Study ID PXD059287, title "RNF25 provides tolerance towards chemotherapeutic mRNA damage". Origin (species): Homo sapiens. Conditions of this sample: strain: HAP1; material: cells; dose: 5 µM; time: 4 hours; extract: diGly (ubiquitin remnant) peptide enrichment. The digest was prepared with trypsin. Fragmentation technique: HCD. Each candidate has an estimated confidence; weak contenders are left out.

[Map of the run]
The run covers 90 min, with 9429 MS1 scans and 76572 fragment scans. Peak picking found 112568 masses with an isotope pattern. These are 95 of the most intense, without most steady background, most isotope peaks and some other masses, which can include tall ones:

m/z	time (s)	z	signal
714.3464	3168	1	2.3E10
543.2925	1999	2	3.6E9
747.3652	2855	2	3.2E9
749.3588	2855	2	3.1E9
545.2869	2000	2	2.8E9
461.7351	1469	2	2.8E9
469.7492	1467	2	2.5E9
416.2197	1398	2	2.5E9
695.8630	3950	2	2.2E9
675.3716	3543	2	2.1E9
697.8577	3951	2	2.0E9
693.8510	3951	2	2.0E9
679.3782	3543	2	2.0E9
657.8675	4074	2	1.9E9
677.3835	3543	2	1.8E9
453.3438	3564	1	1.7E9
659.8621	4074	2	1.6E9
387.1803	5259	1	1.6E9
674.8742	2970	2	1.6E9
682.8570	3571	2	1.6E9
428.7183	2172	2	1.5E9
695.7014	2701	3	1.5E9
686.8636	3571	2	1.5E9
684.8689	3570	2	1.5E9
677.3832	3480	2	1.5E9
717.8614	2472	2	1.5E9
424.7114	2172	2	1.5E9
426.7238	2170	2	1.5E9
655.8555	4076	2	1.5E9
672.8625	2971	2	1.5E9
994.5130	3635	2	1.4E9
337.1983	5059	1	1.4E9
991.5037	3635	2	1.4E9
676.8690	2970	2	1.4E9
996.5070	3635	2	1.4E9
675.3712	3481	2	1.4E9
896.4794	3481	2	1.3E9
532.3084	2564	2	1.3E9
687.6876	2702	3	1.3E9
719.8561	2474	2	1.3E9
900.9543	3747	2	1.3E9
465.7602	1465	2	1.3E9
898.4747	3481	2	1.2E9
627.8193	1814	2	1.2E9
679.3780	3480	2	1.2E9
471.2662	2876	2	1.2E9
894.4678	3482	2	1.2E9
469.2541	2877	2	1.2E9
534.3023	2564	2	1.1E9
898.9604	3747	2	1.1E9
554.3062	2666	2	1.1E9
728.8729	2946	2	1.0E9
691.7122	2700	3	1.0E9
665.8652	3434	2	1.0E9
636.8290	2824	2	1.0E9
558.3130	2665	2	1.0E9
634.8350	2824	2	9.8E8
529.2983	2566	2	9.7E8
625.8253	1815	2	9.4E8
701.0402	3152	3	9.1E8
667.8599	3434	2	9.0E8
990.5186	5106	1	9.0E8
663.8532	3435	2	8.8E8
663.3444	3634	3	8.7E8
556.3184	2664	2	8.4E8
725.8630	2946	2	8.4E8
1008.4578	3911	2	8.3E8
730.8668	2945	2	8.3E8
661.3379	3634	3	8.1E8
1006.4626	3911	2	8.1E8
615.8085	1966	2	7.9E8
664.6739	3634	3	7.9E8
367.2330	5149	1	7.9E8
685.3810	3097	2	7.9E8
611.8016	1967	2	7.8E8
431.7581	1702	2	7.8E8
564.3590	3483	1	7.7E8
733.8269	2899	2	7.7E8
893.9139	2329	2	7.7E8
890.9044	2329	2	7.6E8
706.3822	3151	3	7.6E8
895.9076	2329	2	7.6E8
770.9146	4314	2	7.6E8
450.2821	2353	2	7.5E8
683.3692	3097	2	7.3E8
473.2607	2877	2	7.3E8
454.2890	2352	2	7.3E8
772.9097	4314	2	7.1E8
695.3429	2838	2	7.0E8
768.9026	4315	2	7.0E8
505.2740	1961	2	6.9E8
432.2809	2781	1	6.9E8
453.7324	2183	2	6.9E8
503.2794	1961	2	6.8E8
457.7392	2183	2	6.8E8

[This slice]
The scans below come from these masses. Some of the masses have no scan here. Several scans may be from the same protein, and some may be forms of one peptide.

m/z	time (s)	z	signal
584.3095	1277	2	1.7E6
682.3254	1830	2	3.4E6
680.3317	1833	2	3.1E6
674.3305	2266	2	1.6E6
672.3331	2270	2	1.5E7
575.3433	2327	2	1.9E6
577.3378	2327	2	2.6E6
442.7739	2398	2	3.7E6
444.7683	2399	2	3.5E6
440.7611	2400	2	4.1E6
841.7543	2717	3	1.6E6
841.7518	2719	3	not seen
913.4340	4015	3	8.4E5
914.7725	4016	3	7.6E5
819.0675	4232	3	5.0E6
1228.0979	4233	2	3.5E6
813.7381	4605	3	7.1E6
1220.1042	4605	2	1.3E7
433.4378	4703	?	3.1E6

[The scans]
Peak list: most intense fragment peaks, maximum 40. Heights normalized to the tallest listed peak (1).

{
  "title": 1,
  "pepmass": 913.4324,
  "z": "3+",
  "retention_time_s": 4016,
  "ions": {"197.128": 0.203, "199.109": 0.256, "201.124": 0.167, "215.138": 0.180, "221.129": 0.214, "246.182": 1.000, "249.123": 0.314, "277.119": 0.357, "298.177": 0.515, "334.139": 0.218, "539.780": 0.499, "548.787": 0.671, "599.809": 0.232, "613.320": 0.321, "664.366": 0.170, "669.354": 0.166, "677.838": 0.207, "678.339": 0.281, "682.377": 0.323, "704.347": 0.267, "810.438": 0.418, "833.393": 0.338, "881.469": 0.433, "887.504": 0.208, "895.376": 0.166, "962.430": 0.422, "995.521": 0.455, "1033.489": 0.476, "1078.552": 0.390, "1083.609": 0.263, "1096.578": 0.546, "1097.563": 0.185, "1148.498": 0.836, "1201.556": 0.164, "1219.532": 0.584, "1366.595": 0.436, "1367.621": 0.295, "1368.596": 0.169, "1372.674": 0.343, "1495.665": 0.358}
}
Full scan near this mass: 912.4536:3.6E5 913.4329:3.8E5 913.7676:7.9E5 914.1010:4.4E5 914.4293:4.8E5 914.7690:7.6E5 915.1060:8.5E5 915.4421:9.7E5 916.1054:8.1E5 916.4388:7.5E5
Fragment annotation: 246.182 -> y2; 704.347 -> y6; 833.393 -> y7; 962.430 -> y8; 1033.489 -> y9; 1148.498 -> y10; 1219.532 -> y11; 1366.595 -> y12; 1495.665 -> y13; 199.109 -> b2; 298.177 -> b3; 682.377 -> b7; 810.438 -> b8; 881.469 -> b9; 995.521 -> b10; 1096.578 -> b11; 1372.674 -> b13; 664.366 -> b7-H2O; 1078.552 -> b11-H2O; 197.128 -> internal PV; 201.124 -> internal TV; 221.129 -> internal TF-CO; 249.123 -> internal TF; 277.119 -> internal FE; 334.139 -> internal FAD
Best hit: TPVPSTVQANTFEFADAEEDDEVKV (prob. 98%)
Source protein: Cdc42 effector protein 1 (CDC42EP1, Q00587)

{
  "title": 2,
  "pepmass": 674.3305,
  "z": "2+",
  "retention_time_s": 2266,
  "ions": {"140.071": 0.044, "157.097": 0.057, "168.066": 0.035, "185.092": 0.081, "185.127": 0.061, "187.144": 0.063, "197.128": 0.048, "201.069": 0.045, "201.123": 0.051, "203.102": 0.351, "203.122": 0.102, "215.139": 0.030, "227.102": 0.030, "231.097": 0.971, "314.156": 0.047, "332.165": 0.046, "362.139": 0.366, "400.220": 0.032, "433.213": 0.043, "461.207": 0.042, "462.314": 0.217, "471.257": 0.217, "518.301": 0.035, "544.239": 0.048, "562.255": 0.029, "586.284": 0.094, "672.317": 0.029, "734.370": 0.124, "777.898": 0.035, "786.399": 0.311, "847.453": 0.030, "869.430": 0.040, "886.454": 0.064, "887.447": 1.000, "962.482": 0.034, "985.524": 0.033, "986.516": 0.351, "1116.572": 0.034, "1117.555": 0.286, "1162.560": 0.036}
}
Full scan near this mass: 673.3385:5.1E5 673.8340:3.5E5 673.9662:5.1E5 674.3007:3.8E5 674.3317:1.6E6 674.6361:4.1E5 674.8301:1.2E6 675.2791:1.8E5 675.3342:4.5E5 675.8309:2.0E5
Fragment annotation: 185.127 -> y1; 400.220 -> y3; 471.257 -> y4; 586.284 -> y5; 786.399 -> y7; 887.447 -> y8; 986.516 -> y9; 1117.555 -> y10; 231.097 -> b2; 362.139 -> b3; 461.207 -> b4; 562.255 -> b5; 869.430 -> y8-H2O; 544.239 -> b5-H2O; 203.102 -> a2; 433.213 -> a4; 187.144 -> internal TI-CO; 197.128 -> internal TI-H2O; 201.123 -> internal VT; 215.139 -> internal TI; 314.156 -> internal MVT-H2O; 332.165 -> internal MVT
Best hit: TEMVTISDASQR[+10.0083] (prob. 99%)
Source protein: Band 4.1-like protein 2 (EPB41L2, O43491)

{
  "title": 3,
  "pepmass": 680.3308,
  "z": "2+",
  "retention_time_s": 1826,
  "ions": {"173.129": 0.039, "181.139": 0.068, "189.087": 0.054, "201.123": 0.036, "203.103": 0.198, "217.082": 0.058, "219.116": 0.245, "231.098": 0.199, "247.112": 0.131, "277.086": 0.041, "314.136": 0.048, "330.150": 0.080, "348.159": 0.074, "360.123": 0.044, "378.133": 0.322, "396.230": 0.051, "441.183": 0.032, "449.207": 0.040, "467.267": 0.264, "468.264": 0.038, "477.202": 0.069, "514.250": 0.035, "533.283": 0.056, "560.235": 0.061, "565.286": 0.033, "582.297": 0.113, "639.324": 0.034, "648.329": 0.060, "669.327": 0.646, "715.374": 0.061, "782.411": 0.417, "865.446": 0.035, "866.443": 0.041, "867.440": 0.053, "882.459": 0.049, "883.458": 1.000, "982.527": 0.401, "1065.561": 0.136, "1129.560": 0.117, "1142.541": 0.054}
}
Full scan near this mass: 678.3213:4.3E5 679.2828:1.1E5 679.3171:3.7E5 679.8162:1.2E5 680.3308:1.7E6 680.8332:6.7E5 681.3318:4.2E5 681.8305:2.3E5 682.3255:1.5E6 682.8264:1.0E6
Fragment annotation: 181.139 -> y1; 396.230 -> y3; 467.267 -> y4; 582.297 -> y5; 669.327 -> y6; 782.411 -> y7; 883.458 -> y8; 982.527 -> y9; 1129.560 -> y10; 565.286 -> y10^2; 231.098 -> b2; 378.133 -> b3; 477.202 -> b4; 865.446 -> y8-H2O; 1065.561 -> y10-CH4SO; 533.283 -> y10-CH4SO^2; 314.136 -> b3-CH4SO; 360.123 -> b3-H2O; 514.250 -> b5-CH4SO; 560.235 -> b5-H2O; 203.103 -> a2; 449.207 -> a4; 648.329 -> precursor-CH4SO^2; 173.129 -> internal VT-CO; 201.123 -> internal VT; 219.116 -> internal M[+15.9949]V-CO; 247.112 -> internal M[+15.9949]V; 277.086 -> internal EM[+15.9949]; 330.150 -> internal M[+15.9949]VT-H2O; 348.159 -> internal M[+15.9949]VT
Best hit: TEM[+15.9949]VTISDASQR[+6.0201] (prob. 99%)
Source protein: Band 4.1-like protein 2 (EPB41L2, O43491)

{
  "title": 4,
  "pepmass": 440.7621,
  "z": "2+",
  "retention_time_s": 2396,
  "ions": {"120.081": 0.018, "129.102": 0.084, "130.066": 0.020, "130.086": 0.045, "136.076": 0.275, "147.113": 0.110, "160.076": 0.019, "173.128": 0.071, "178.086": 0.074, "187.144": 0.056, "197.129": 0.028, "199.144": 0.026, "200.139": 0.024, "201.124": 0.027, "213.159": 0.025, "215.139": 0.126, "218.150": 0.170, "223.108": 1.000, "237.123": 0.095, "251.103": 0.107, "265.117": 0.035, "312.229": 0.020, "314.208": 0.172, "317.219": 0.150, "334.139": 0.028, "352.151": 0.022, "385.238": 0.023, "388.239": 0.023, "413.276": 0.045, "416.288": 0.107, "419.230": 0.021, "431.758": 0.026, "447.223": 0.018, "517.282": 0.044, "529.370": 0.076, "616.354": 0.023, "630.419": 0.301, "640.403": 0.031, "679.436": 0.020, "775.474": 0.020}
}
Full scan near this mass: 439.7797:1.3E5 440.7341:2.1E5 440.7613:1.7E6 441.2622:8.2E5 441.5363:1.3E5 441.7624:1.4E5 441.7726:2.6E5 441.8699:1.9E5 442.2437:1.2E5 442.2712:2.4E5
Fragment annotation: 147.113 -> y1; 218.150 -> y2; 317.219 -> y3; 416.288 -> y4; 529.370 -> y5; 630.419 -> y6; 251.103 -> b2; 352.151 -> b3; 129.102 -> y1-H2O; 130.086 -> y1-NH3; 200.139 -> y2-H2O; 201.124 -> y2-NH3; 775.474 -> y7-H2O; 388.239 -> y7-H2O^2; 334.139 -> b3-H2O; 447.223 -> b4-H2O; 223.108 -> a2; 431.758 -> precursor-H2O^2; 187.144 -> internal TL-CO; 197.129 -> internal TL-H2O; 199.144 -> internal VV; 213.159 -> internal LV; 215.139 -> internal TL; 237.123 -> internal YT-CO; 265.117 -> internal YT; 312.229 -> internal LVV; 314.208 -> internal TLV; 413.276 -> internal TLVV; 136.076 -> Y immonium
Best hit: SYTLVVAK (prob. 99%)
Source protein: Band 4.1-like protein 2 (EPB41L2, O43491)

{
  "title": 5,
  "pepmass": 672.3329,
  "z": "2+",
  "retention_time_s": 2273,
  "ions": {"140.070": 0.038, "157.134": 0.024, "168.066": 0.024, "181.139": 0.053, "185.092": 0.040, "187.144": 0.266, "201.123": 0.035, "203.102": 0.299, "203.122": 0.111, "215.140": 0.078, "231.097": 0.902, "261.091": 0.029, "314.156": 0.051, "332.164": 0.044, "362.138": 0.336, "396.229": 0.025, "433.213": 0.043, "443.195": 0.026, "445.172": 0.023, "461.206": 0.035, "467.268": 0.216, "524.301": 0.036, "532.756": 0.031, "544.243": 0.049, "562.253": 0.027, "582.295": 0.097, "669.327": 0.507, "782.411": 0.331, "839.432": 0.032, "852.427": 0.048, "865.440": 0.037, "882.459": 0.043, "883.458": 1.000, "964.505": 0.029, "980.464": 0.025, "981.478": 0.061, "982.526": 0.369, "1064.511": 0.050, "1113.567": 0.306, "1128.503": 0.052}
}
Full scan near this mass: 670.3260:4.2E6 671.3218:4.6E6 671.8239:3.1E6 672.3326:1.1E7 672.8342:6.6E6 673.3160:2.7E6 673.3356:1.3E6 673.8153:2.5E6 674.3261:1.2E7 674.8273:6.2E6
Compared with scan 3, the neutral mass is about 16.00 Da lighter. Recurring here: that scan's y1, y3, y4, y5, y6, y7, y8 and y9. Shifted by that mass: that scan's b3 to 362.138, b4 to 461.206, y10 to 1113.567.
Fragment annotation: 181.139 -> y1; 396.229 -> y3; 467.268 -> y4; 582.295 -> y5; 669.327 -> y6; 782.411 -> y7; 883.458 -> y8; 982.526 -> y9; 1113.567 -> y10; 231.097 -> b2; 362.138 -> b3; 461.206 -> b4; 562.253 -> b5; 865.440 -> y8-H2O; 443.195 -> b4-H2O; 544.243 -> b5-H2O; 203.102 -> a2; 433.213 -> a4; 187.144 -> internal TI-CO; 201.123 -> internal VT; 215.140 -> internal TI; 261.091 -> internal EM; 314.156 -> internal MVT-H2O; 332.164 -> internal MVT
Best hit: TEMVTISDASQR[+6.0201] (prob. 99%)
Source protein: Band 4.1-like protein 2 (EPB41L2, O43491)

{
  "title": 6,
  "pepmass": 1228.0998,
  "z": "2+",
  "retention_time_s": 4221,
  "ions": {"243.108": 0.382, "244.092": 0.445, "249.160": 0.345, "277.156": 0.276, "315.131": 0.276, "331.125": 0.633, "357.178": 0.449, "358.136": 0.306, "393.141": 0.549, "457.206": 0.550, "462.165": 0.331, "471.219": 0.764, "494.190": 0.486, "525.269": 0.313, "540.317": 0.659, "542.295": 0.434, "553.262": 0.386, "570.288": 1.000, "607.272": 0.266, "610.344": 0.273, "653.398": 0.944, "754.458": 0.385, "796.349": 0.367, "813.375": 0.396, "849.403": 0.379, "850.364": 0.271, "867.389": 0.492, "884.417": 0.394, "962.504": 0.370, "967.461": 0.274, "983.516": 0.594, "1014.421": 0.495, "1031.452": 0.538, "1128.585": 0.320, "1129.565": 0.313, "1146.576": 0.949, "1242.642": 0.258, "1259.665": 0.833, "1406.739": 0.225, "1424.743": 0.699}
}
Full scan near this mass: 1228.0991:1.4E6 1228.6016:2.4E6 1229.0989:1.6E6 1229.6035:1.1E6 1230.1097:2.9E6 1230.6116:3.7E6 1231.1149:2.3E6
Fragment annotation: 1424.743 -> y11; 357.178 -> b3; 471.219 -> b4; 570.288 -> b5; 813.375 -> b7; 884.417 -> b8; 1031.452 -> b9; 1406.739 -> y11-H2O; 553.262 -> b5-NH3; 796.349 -> b7-NH3; 867.389 -> b8-NH3; 1014.421 -> b9-NH3; 542.295 -> a5; 315.131 -> internal NEA; 331.125 -> internal TND; 358.136 -> internal DQN; 393.141 -> internal NDY; 457.206 -> internal DQNV; 462.165 -> internal NEAM[+15.9949]; 494.190 -> internal TNDY; 540.317 -> internal PSLK[+114.0429]; 653.398 -> internal PSLK[+114.0429]I
Best hit: LDQNVNEAM[+15.9949]PSLK[+114.0429]ITNDYIF (prob. 90%)
Source protein: Keratinocyte-associated transmembrane protein 2 (KCT2, Q8NC54) (or a close relative)

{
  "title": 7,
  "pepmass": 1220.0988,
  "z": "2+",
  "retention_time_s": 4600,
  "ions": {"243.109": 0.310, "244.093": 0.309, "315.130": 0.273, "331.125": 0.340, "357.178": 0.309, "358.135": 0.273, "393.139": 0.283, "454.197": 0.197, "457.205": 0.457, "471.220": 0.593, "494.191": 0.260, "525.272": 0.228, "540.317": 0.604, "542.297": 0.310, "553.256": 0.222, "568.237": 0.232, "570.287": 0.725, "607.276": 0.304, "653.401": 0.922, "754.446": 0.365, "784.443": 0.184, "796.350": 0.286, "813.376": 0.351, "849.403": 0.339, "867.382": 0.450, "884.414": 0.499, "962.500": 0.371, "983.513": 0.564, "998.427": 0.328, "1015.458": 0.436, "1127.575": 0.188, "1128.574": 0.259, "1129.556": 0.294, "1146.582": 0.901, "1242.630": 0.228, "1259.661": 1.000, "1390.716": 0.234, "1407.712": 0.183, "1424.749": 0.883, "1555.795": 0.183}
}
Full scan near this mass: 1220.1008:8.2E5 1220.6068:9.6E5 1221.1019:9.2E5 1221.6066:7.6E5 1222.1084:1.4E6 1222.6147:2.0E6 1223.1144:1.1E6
Against scan 6, this peptide measures about 16.00 Da lighter. Recurring here: that scan's b3, b4, b5, b7, b8 and y11. Shifted by that mass: that scan's b9 to 1015.458.
Fragment annotation: 1127.575 -> y8; 1424.749 -> y11; 1555.795 -> y12; 357.178 -> b3; 471.220 -> b4; 570.287 -> b5; 813.376 -> b7; 884.414 -> b8; 1015.458 -> b9; 1407.712 -> y11-NH3; 454.197 -> b4-NH3; 796.350 -> b7-NH3; 867.382 -> b8-NH3; 998.427 -> b9-NH3; 542.297 -> a5; 315.130 -> internal NEA; 331.125 -> internal TND; 358.135 -> internal DQN; 393.139 -> internal NDY; 457.205 -> internal DQNV; 494.191 -> internal TNDY; 540.317 -> internal PSLK[+114.0429]; 653.401 -> internal PSLK[+114.0429]I; 754.446 -> internal PSLK[+114.0429]IT; 1128.574 -> y8 13C
Best hit: LDQNVNEAMPSLK[+114.0429]ITNDYIF (prob. 90%)
Source protein: Keratinocyte-associated transmembrane protein 2 (KCT2, Q8NC54) (or a close relative)

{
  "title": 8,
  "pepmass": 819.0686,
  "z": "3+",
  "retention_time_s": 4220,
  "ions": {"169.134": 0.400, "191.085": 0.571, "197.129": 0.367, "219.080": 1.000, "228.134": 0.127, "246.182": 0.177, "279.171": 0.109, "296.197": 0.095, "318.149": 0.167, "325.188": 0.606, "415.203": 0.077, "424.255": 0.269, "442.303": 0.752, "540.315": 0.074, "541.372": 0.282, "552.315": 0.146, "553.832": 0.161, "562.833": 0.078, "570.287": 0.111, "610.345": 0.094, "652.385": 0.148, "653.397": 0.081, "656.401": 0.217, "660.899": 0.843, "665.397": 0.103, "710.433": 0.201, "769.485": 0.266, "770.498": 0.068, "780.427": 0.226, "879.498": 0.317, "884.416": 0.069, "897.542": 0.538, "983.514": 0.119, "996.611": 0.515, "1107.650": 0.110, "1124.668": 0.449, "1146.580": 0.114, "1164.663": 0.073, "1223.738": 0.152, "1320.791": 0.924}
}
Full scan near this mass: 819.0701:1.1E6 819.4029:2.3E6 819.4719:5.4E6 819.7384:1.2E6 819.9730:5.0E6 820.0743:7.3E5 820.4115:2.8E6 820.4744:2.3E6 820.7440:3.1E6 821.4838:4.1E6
Fragment annotation: 279.171 -> y2; 570.287 -> b5; 884.416 -> b8
Best hit: LDQNVNEAM[+15.9949]PSLK[+114.0429]ITNDYIF (prob. 60%)
Source protein: Keratinocyte-associated transmembrane protein 2 (KCT2, Q8NC54) (or a close relative), if the peptide is right
Further peaks fit a co-eluting peptide: SMVPVQVQLDVPVVK/2 at m/z 819.47, with 219.080 -> b2; 246.182 -> y2; 318.149 -> b3; 415.203 -> b4; 442.303 -> y4; 541.372 -> y5; 656.401 -> y6; 769.485 -> y7; 897.542 -> y8; 996.611 -> y9; 1124.668 -> y10; 1223.738 -> y11; 1320.791 -> y12

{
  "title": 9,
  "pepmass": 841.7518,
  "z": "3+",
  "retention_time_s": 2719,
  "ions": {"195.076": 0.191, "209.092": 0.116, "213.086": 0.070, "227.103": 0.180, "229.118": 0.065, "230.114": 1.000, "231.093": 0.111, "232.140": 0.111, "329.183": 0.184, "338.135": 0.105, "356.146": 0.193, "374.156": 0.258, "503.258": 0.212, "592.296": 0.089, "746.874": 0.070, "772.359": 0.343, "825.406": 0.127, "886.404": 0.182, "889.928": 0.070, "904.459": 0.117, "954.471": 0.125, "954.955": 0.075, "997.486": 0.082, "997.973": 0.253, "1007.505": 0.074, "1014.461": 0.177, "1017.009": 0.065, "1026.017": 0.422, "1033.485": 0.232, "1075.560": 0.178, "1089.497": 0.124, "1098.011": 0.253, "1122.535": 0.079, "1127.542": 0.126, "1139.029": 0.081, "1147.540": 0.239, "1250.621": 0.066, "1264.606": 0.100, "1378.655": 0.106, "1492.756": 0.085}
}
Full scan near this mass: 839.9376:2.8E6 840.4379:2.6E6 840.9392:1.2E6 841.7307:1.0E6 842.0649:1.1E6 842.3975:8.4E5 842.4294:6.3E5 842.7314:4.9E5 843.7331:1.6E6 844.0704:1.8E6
Fragment annotation: 592.296 -> y6; 1007.505 -> y10; 1122.535 -> y11; 1250.621 -> y12; 1492.756 -> y13; 746.874 -> y13^2; 904.459 -> y16^2; 1026.017 -> y19^2; 1075.560 -> y20^2; 374.156 -> b3; 1017.009 -> y19-H2O^2; 227.103 -> b2-H2O; 356.146 -> b3-H2O; 329.183 -> internal SQL
Best hit: [+42.0106]-TTEVGSVSEVK[+114.0429]KDSSQLGTDATK (prob. 85%); or [+42.0106]-TTEVGSVSEVKK[+114.0429]DSSQLGTDATK (prob. 5%)
Source protein: Band 4.1-like protein 2 (EPB41L2, O43491)

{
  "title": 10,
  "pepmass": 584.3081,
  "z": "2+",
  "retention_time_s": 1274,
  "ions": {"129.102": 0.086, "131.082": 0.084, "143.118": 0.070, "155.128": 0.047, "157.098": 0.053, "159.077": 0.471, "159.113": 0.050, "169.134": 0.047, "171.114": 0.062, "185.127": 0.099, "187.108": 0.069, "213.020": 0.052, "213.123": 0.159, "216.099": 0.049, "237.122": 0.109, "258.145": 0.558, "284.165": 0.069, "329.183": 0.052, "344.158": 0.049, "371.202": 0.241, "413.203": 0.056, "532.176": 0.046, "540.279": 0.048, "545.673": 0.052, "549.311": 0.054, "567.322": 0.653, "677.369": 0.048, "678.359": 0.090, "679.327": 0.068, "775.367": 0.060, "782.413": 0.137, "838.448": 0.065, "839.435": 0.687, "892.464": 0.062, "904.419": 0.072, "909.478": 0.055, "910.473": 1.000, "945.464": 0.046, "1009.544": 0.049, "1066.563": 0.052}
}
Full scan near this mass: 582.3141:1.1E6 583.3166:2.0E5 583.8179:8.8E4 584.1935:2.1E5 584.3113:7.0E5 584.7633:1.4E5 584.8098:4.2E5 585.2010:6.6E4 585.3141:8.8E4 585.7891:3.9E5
Fragment annotation: 155.128 -> y1; 371.202 -> y3; 567.322 -> y5; 782.413 -> y7; 839.435 -> y8; 910.473 -> y9; 1009.544 -> y10; 1066.563 -> y11; 159.077 -> b2; 258.145 -> b3; 329.183 -> b4; 549.311 -> y5-H2O; 677.369 -> y6-H2O; 678.359 -> y6-NH3; 892.464 -> y9-H2O; 131.082 -> a2; 129.102 -> internal GV-CO; 143.118 -> internal VA-CO; 157.098 -> internal GV; 159.113 -> internal VS-CO; 171.114 -> internal VA; 187.108 -> internal VS; 216.099 -> internal SQ; 344.158 -> internal AGSQ; 413.203 -> internal PVSE
Best hit: TGVAGSQPVSEK[+8.0142] (prob. 99%)
Source protein: Vesicle transport protein USE1 (USE1, Q9NZ43)

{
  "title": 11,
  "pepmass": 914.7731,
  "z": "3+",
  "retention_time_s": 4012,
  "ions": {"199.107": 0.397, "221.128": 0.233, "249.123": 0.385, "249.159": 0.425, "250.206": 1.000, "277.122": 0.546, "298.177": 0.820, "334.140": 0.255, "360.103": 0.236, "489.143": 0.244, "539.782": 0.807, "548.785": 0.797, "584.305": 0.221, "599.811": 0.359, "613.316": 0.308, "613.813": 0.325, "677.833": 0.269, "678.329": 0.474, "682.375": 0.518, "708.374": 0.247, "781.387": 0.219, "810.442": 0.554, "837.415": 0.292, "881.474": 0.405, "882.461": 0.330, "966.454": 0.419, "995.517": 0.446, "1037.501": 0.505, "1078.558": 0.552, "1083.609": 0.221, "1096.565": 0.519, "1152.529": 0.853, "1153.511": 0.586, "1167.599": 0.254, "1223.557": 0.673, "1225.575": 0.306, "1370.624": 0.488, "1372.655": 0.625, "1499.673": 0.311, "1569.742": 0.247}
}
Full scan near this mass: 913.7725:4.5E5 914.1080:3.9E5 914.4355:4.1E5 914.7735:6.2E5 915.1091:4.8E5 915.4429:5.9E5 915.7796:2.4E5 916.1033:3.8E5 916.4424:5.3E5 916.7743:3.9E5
Relative to scan 1, this peptide measures about 4.02 Da heavier. Shared peaks include that scan's b2, b3, b7, b8, b9, b10, b11 and b13. Moved by the same mass: that scan's y2 to 250.206, y6 to 708.374, y7 to 837.415, y8 to 966.454, y9 to 1037.501.
Fragment annotation: 250.206 -> y2; 708.374 -> y6; 837.415 -> y7; 966.454 -> y8; 1037.501 -> y9; 1152.529 -> y10; 1223.557 -> y11; 1370.624 -> y12; 1499.673 -> y13; 199.107 -> b2; 298.177 -> b3; 682.375 -> b7; 810.442 -> b8; 881.474 -> b9; 995.517 -> b10; 1096.565 -> b11; 1372.655 -> b13; 1078.558 -> b11-H2O; 221.128 -> internal TF-CO; 249.123 -> internal TF; 334.140 -> internal FAD; 360.103 -> internal EDD; 489.143 -> internal EEDD; 584.305 -> internal PSTVQA
Best hit: TPVPSTVQANTFEFADAEEDDEVK[+4.0251]V (prob. 98%)
Source protein: Cdc42 effector protein 1 (CDC42EP1, Q00587)

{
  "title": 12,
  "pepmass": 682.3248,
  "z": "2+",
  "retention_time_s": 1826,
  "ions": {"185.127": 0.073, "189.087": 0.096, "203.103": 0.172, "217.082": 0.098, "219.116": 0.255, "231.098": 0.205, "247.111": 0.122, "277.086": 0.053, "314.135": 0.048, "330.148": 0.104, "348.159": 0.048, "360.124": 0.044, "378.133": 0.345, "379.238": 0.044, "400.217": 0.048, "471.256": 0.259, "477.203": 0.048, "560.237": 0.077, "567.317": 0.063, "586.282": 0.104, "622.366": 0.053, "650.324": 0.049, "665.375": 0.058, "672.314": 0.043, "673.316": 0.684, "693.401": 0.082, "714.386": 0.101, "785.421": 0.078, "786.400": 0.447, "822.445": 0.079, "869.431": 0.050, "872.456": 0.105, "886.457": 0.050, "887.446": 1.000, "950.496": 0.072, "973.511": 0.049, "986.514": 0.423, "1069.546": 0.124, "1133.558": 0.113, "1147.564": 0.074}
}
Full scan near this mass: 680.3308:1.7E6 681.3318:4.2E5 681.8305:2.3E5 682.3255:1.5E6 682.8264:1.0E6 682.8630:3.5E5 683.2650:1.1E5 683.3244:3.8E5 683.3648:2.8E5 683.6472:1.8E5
Relative to scan 2, this peptide measures about 15.99 Da heavier. Shared peaks include scan 2's b2, y1, y3, y4, y5, y7, y8 and y9. Shifted by that mass: that scan's b3 to 378.133, b4 to 477.203, y10 to 1133.558.
Fragment annotation: 185.127 -> y1; 400.217 -> y3; 471.256 -> y4; 586.282 -> y5; 673.316 -> y6; 786.400 -> y7; 887.446 -> y8; 986.514 -> y9; 1133.558 -> y10; 231.098 -> b2; 378.133 -> b3; 477.203 -> b4; 869.431 -> y8-H2O; 1069.546 -> y10-CH4SO; 314.135 -> b3-CH4SO; 360.124 -> b3-H2O; 560.237 -> b5-H2O; 203.103 -> a2; 650.324 -> precursor-CH4SO^2; 219.116 -> internal M[+15.9949]V-CO; 247.111 -> internal M[+15.9949]V; 277.086 -> internal EM[+15.9949]; 330.148 -> internal M[+15.9949]VT-H2O; 348.159 -> internal M[+15.9949]VT
Best hit: TEM[+15.9949]VTISDASQR[+10.0083] (prob. 99%)
Source protein: Band 4.1-like protein 2 (EPB41L2, O43491)

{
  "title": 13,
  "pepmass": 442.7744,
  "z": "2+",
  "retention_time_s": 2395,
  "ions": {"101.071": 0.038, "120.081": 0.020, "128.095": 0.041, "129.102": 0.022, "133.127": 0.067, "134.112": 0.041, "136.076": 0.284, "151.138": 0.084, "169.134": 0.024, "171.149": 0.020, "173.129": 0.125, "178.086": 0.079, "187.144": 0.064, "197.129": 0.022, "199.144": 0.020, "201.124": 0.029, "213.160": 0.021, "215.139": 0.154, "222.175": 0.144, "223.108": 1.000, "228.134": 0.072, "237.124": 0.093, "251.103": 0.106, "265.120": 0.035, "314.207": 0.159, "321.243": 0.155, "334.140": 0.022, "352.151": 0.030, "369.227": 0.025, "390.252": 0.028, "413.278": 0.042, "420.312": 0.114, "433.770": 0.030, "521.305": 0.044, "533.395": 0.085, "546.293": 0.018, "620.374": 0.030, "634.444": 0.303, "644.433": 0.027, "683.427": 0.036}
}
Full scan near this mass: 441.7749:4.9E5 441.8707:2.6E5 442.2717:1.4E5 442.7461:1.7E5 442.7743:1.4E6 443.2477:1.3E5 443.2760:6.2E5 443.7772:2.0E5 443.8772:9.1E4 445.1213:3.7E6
Relative to scan 4, the neutral mass is about 4.02 Da heavier. Recurring here: that scan's b2 and b3. Moved by the same mass: scan 4's y1 to 151.138, y2 to 222.175, y3 to 321.243, y4 to 420.312, y5 to 533.395.
Fragment annotation: 151.138 -> y1; 222.175 -> y2; 321.243 -> y3; 420.312 -> y4; 533.395 -> y5; 634.444 -> y6; 251.103 -> b2; 352.151 -> b3; 133.127 -> y1-H2O; 134.112 -> y1-NH3; 390.252 -> y7-H2O^2; 334.140 -> b3-H2O; 546.293 -> b5-H2O; 223.108 -> a2; 433.770 -> precursor-H2O^2; 171.149 -> internal VV-CO; 187.144 -> internal TL-CO; 197.129 -> internal TL-H2O; 199.144 -> internal VV; 213.160 -> internal LV; 215.139 -> internal TL; 237.124 -> internal YT-CO; 265.120 -> internal YT; 314.207 -> internal TLV; 413.278 -> internal TLVV; 136.076 -> Y immonium
Best hit: SYTLVVAK[+4.0251] (prob. 99%)
Source protein: Band 4.1-like protein 2 (EPB41L2, O43491)

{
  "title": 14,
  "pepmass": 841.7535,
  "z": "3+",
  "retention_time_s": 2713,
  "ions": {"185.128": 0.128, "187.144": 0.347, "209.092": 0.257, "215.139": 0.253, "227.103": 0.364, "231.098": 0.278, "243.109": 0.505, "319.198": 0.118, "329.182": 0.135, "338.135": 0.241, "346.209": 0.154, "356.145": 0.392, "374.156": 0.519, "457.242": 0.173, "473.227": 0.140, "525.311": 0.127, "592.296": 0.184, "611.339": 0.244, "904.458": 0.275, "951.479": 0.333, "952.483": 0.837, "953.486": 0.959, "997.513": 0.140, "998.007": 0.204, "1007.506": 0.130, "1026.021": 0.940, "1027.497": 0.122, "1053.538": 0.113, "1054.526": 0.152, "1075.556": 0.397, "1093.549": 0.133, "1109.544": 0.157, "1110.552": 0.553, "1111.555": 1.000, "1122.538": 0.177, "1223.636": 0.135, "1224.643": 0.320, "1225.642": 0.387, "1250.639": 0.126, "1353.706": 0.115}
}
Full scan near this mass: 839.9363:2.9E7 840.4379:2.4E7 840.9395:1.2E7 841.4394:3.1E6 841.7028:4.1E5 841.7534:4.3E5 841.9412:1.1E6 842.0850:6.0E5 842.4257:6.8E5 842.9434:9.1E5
The same precursor as scan 9 and at about the same time. Recurring here: scan 9's b3, y6, y10, y11, y12, y16^2, y19^2 and y20^2.
Fragment annotation: 319.198 -> y3; 592.296 -> y6; 1007.506 -> y10; 1122.538 -> y11; 1250.639 -> y12; 904.458 -> y16^2; 997.513 -> y18^2; 1026.021 -> y19^2; 1075.556 -> y20^2; 374.156 -> b3; 473.227 -> b4; 227.103 -> b2-H2O; 356.145 -> b3-H2O; 329.182 -> internal SQL; 998.007 -> y18^2 13C
Best hit: [+42.0106]-TTEVGSVSEVK[+114.0429]KDSSQLGTDATK (prob. 80%); or [+42.0106]-TTEVGSVSEVKK[+114.0429]DSSQLGTDATK (prob. 10%)
Source protein: Band 4.1-like protein 2 (EPB41L2, O43491)

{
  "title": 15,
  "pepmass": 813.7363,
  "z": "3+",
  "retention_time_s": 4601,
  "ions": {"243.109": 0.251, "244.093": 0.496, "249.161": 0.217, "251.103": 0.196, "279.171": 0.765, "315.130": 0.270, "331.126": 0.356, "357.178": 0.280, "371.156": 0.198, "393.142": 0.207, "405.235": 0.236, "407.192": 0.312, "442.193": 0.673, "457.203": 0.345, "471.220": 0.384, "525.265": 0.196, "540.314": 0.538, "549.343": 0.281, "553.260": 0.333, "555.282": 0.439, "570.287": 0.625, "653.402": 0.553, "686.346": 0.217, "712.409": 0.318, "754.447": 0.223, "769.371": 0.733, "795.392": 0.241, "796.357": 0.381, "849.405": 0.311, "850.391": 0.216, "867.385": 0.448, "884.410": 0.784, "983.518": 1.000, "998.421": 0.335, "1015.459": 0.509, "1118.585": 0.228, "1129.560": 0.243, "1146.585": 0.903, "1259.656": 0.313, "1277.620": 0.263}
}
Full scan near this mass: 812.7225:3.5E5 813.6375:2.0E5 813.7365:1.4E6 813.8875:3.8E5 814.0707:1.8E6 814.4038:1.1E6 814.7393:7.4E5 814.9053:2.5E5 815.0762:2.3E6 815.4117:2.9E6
Same neutral mass as scan 7, at another charge and at about the same time. Shared peaks include scan 7's b3, b4, b5, b8 and b9.
Fragment annotation: 279.171 -> y2; 357.178 -> b3; 471.220 -> b4; 570.287 -> b5; 884.410 -> b8; 1015.459 -> b9; 555.282 -> y8-H2O^2; 553.260 -> b5-NH3; 796.357 -> b7-NH3; 867.385 -> b8-NH3; 998.421 -> b9-NH3; 769.371 -> b13-NH3^2; 315.130 -> internal NEA; 331.126 -> internal TND; 393.142 -> internal NDY; 457.203 -> internal DQNV; 540.314 -> internal PSLK[+114.0429]; 653.402 -> internal PSLK[+114.0429]I; 754.447 -> internal PSLK[+114.0429]IT
Best hit: LDQNVNEAMPSLK[+114.0429]ITNDYIF (prob. 90%)
Source protein: Keratinocyte-associated transmembrane protein 2 (KCT2, Q8NC54) (or a close relative)

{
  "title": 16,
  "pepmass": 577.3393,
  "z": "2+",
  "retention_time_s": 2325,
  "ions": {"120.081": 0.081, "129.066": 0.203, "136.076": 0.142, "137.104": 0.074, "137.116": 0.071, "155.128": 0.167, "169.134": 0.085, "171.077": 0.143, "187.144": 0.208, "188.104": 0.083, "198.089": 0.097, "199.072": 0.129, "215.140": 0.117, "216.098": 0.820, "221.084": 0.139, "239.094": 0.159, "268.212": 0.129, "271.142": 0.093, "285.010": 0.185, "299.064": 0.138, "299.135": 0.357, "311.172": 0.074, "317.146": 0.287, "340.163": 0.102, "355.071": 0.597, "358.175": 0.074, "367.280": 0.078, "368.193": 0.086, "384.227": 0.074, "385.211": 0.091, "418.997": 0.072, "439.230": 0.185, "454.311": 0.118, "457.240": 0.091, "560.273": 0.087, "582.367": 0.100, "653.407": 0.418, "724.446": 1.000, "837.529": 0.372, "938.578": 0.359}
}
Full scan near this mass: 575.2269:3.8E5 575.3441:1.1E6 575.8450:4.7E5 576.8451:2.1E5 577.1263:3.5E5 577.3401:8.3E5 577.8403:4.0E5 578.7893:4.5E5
Fragment annotation: 155.128 -> y1; 268.212 -> y2; 367.280 -> y3; 454.311 -> y4; 582.367 -> y5; 653.407 -> y6; 724.446 -> y7; 837.529 -> y8; 938.578 -> y9; 216.098 -> b2; 317.146 -> b3; 137.116 -> y1-H2O; 198.089 -> b2-H2O; 199.072 -> b2-NH3; 299.135 -> b3-H2O; 188.104 -> a2; 187.144 -> internal TL-CO; 215.140 -> internal TL; 271.142 -> internal AAQ; 358.175 -> internal AAQS; 384.227 -> internal LAAQ
Best hit: TNTLAAQSVIK[+8.0142] (prob. 99%)
Source protein: Vesicle transport protein USE1 (USE1, Q9NZ43)

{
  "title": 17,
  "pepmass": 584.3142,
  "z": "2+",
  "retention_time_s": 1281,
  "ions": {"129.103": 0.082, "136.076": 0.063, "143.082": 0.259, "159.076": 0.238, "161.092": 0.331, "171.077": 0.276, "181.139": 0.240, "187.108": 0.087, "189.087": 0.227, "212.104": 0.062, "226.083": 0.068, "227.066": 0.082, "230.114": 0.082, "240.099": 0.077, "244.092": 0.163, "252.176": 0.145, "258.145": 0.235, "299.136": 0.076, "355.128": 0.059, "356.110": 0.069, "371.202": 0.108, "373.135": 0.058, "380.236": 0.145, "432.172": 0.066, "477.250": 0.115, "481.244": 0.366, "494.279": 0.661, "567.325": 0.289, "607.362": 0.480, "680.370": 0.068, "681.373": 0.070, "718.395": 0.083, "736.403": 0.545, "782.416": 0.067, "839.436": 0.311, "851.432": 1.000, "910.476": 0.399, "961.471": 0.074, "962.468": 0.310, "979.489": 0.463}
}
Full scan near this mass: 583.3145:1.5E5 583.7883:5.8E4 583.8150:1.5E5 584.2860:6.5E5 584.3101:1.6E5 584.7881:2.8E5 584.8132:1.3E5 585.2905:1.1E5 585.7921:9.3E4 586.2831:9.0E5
The same precursor as scan 10 and at about the same time. Shared peaks include scan 10's b2, b3, y3, y5, y7, y8 and y9.
Fragment annotation: 371.202 -> y3; 567.325 -> y5; 782.416 -> y7; 839.436 -> y8; 910.476 -> y9; 159.076 -> b2; 258.145 -> b3
Best hit: TGVAGSQPVSEK[+8.0142] (prob. 90%)
Source protein: Vesicle transport protein USE1 (USE1, Q9NZ43)

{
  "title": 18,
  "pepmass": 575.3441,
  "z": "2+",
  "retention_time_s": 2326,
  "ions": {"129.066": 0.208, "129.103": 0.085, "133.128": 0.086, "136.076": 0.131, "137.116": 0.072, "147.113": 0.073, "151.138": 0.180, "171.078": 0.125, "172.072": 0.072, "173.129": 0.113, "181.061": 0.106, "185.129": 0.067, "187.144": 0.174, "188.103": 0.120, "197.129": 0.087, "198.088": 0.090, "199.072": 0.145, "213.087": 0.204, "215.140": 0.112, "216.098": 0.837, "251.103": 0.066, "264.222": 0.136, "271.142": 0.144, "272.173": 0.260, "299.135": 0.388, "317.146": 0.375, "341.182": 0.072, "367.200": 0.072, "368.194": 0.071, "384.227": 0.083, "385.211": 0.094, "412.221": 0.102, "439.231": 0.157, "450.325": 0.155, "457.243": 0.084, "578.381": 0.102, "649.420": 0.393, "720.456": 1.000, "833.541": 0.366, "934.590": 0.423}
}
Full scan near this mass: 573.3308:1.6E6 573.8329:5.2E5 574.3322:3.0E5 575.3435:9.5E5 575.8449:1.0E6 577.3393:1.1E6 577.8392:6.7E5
Against scan 16, this peptide measures about 3.99 Da lighter. Recurring here: scan 16's b2 and b3. Moved by the same mass: that scan's y1 to 151.138, y2 to 264.222, y4 to 450.325, y5 to 578.381, y6 to 649.420.
Fragment annotation: 151.138 -> y1; 264.222 -> y2; 450.325 -> y4; 578.381 -> y5; 649.420 -> y6; 720.456 -> y7; 833.541 -> y8; 934.590 -> y9; 216.098 -> b2; 317.146 -> b3; 133.128 -> y1-H2O; 198.088 -> b2-H2O; 199.072 -> b2-NH3; 299.135 -> b3-H2O; 412.221 -> b4-H2O; 188.103 -> a2; 185.129 -> internal LA; 187.144 -> internal TL-CO; 197.129 -> internal TL-H2O; 215.140 -> internal TL; 271.142 -> internal AAQ; 384.227 -> internal LAAQ
Best hit: TNTLAAQSVIK[+4.0251] (prob. 99%)
Source protein: Vesicle transport protein USE1 (USE1, Q9NZ43)

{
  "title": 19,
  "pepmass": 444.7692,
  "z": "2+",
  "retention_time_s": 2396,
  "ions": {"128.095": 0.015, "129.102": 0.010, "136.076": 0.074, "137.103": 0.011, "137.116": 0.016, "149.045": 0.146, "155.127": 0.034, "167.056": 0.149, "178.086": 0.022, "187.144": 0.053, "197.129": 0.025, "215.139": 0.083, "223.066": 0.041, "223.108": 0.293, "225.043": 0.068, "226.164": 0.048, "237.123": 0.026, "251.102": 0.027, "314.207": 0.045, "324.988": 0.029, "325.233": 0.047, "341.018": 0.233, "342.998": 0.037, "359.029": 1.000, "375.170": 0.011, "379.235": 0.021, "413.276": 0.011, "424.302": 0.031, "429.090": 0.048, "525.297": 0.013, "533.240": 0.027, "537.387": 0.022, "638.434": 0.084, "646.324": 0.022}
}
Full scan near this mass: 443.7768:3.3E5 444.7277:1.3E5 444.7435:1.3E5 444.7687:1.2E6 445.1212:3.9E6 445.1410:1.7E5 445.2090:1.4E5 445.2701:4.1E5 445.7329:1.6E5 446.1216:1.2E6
Against scan 4, the neutral mass is about 8.01 Da heavier. Shared peaks include scan 4's b2. Shifted by that mass: that scan's y1 to 155.127, y2 to 226.164, y3 to 325.233, y4 to 424.302, y5 to 537.387.
Fragment annotation: 155.127 -> y1; 226.164 -> y2; 325.233 -> y3; 424.302 -> y4; 537.387 -> y5; 638.434 -> y6; 251.102 -> b2; 137.116 -> y1-H2O; 223.108 -> a2; 314.207 -> internal TLV; 413.276 -> internal TLVV; 136.076 -> Y immonium
Best hit: SYTLVVAK[+8.0142] (prob. 95%)
Source protein: Band 4.1-like protein 2 (EPB41L2, O43491)

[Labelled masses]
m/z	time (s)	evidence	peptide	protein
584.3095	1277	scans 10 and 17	TGVAGSQPVSEK[+8.0142]	USE1
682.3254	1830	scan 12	TEM[+15.9949]VTISDASQR[+10.0083]	EPB41L2
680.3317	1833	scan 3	TEM[+15.9949]VTISDASQR[+6.0201]	EPB41L2
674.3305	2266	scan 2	TEMVTISDASQR[+10.0083]	EPB41L2
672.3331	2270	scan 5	TEMVTISDASQR[+6.0201]	EPB41L2
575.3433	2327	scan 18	TNTLAAQSVIK[+4.0251]	USE1
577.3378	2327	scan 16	TNTLAAQSVIK[+8.0142]	USE1
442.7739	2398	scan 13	SYTLVVAK[+4.0251]	EPB41L2
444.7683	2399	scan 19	SYTLVVAK[+8.0142]	EPB41L2
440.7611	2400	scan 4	SYTLVVAK	EPB41L2
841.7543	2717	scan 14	[+42.0106]-TTEVGSVSEVK[+114.0429]KDSSQLGTDATK (site uncertain)	EPB41L2
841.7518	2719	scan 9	[+42.0106]-TTEVGSVSEVK[+114.0429]KDSSQLGTDATK (site uncertain)	EPB41L2
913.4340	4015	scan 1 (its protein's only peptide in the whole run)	TPVPSTVQANTFEFADAEEDDEVKV	CDC42EP1 (rests on one peptide)
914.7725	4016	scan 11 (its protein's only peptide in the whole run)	TPVPSTVQANTFEFADAEEDDEVK[+4.0251]V	CDC42EP1 (rests on one peptide)
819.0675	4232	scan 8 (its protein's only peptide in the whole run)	LDQNVNEAM[+15.9949]PSLK[+114.0429]ITNDYIF (uncertain)	KCT2 (or a close relative), if the peptide is right (rests on one peptide)
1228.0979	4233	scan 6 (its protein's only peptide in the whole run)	LDQNVNEAM[+15.9949]PSLK[+114.0429]ITNDYIF	KCT2 (or a close relative) (rests on one peptide)
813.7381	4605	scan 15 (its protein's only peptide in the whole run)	LDQNVNEAMPSLK[+114.0429]ITNDYIF	KCT2 (or a close relative) (rests on one peptide)
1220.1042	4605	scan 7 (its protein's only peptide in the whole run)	LDQNVNEAMPSLK[+114.0429]ITNDYIF	KCT2 (or a close relative) (rests on one peptide)
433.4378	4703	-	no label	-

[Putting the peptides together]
- Scans 2, 3, 4, 5, 9, 12, 13, 14 and 19: 3 peptides of Band 4.1-like protein 2 (EPB41L2, O43491). These scans cover residues 2-24, 87-94 and 875-886 of its 1005 residues.
- Scans 10, 16, 17 and 18: 2 peptides of Vesicle transport protein USE1 (USE1, Q9NZ43). These scans cover residues 141-152 and 185-195 of its 259 residues.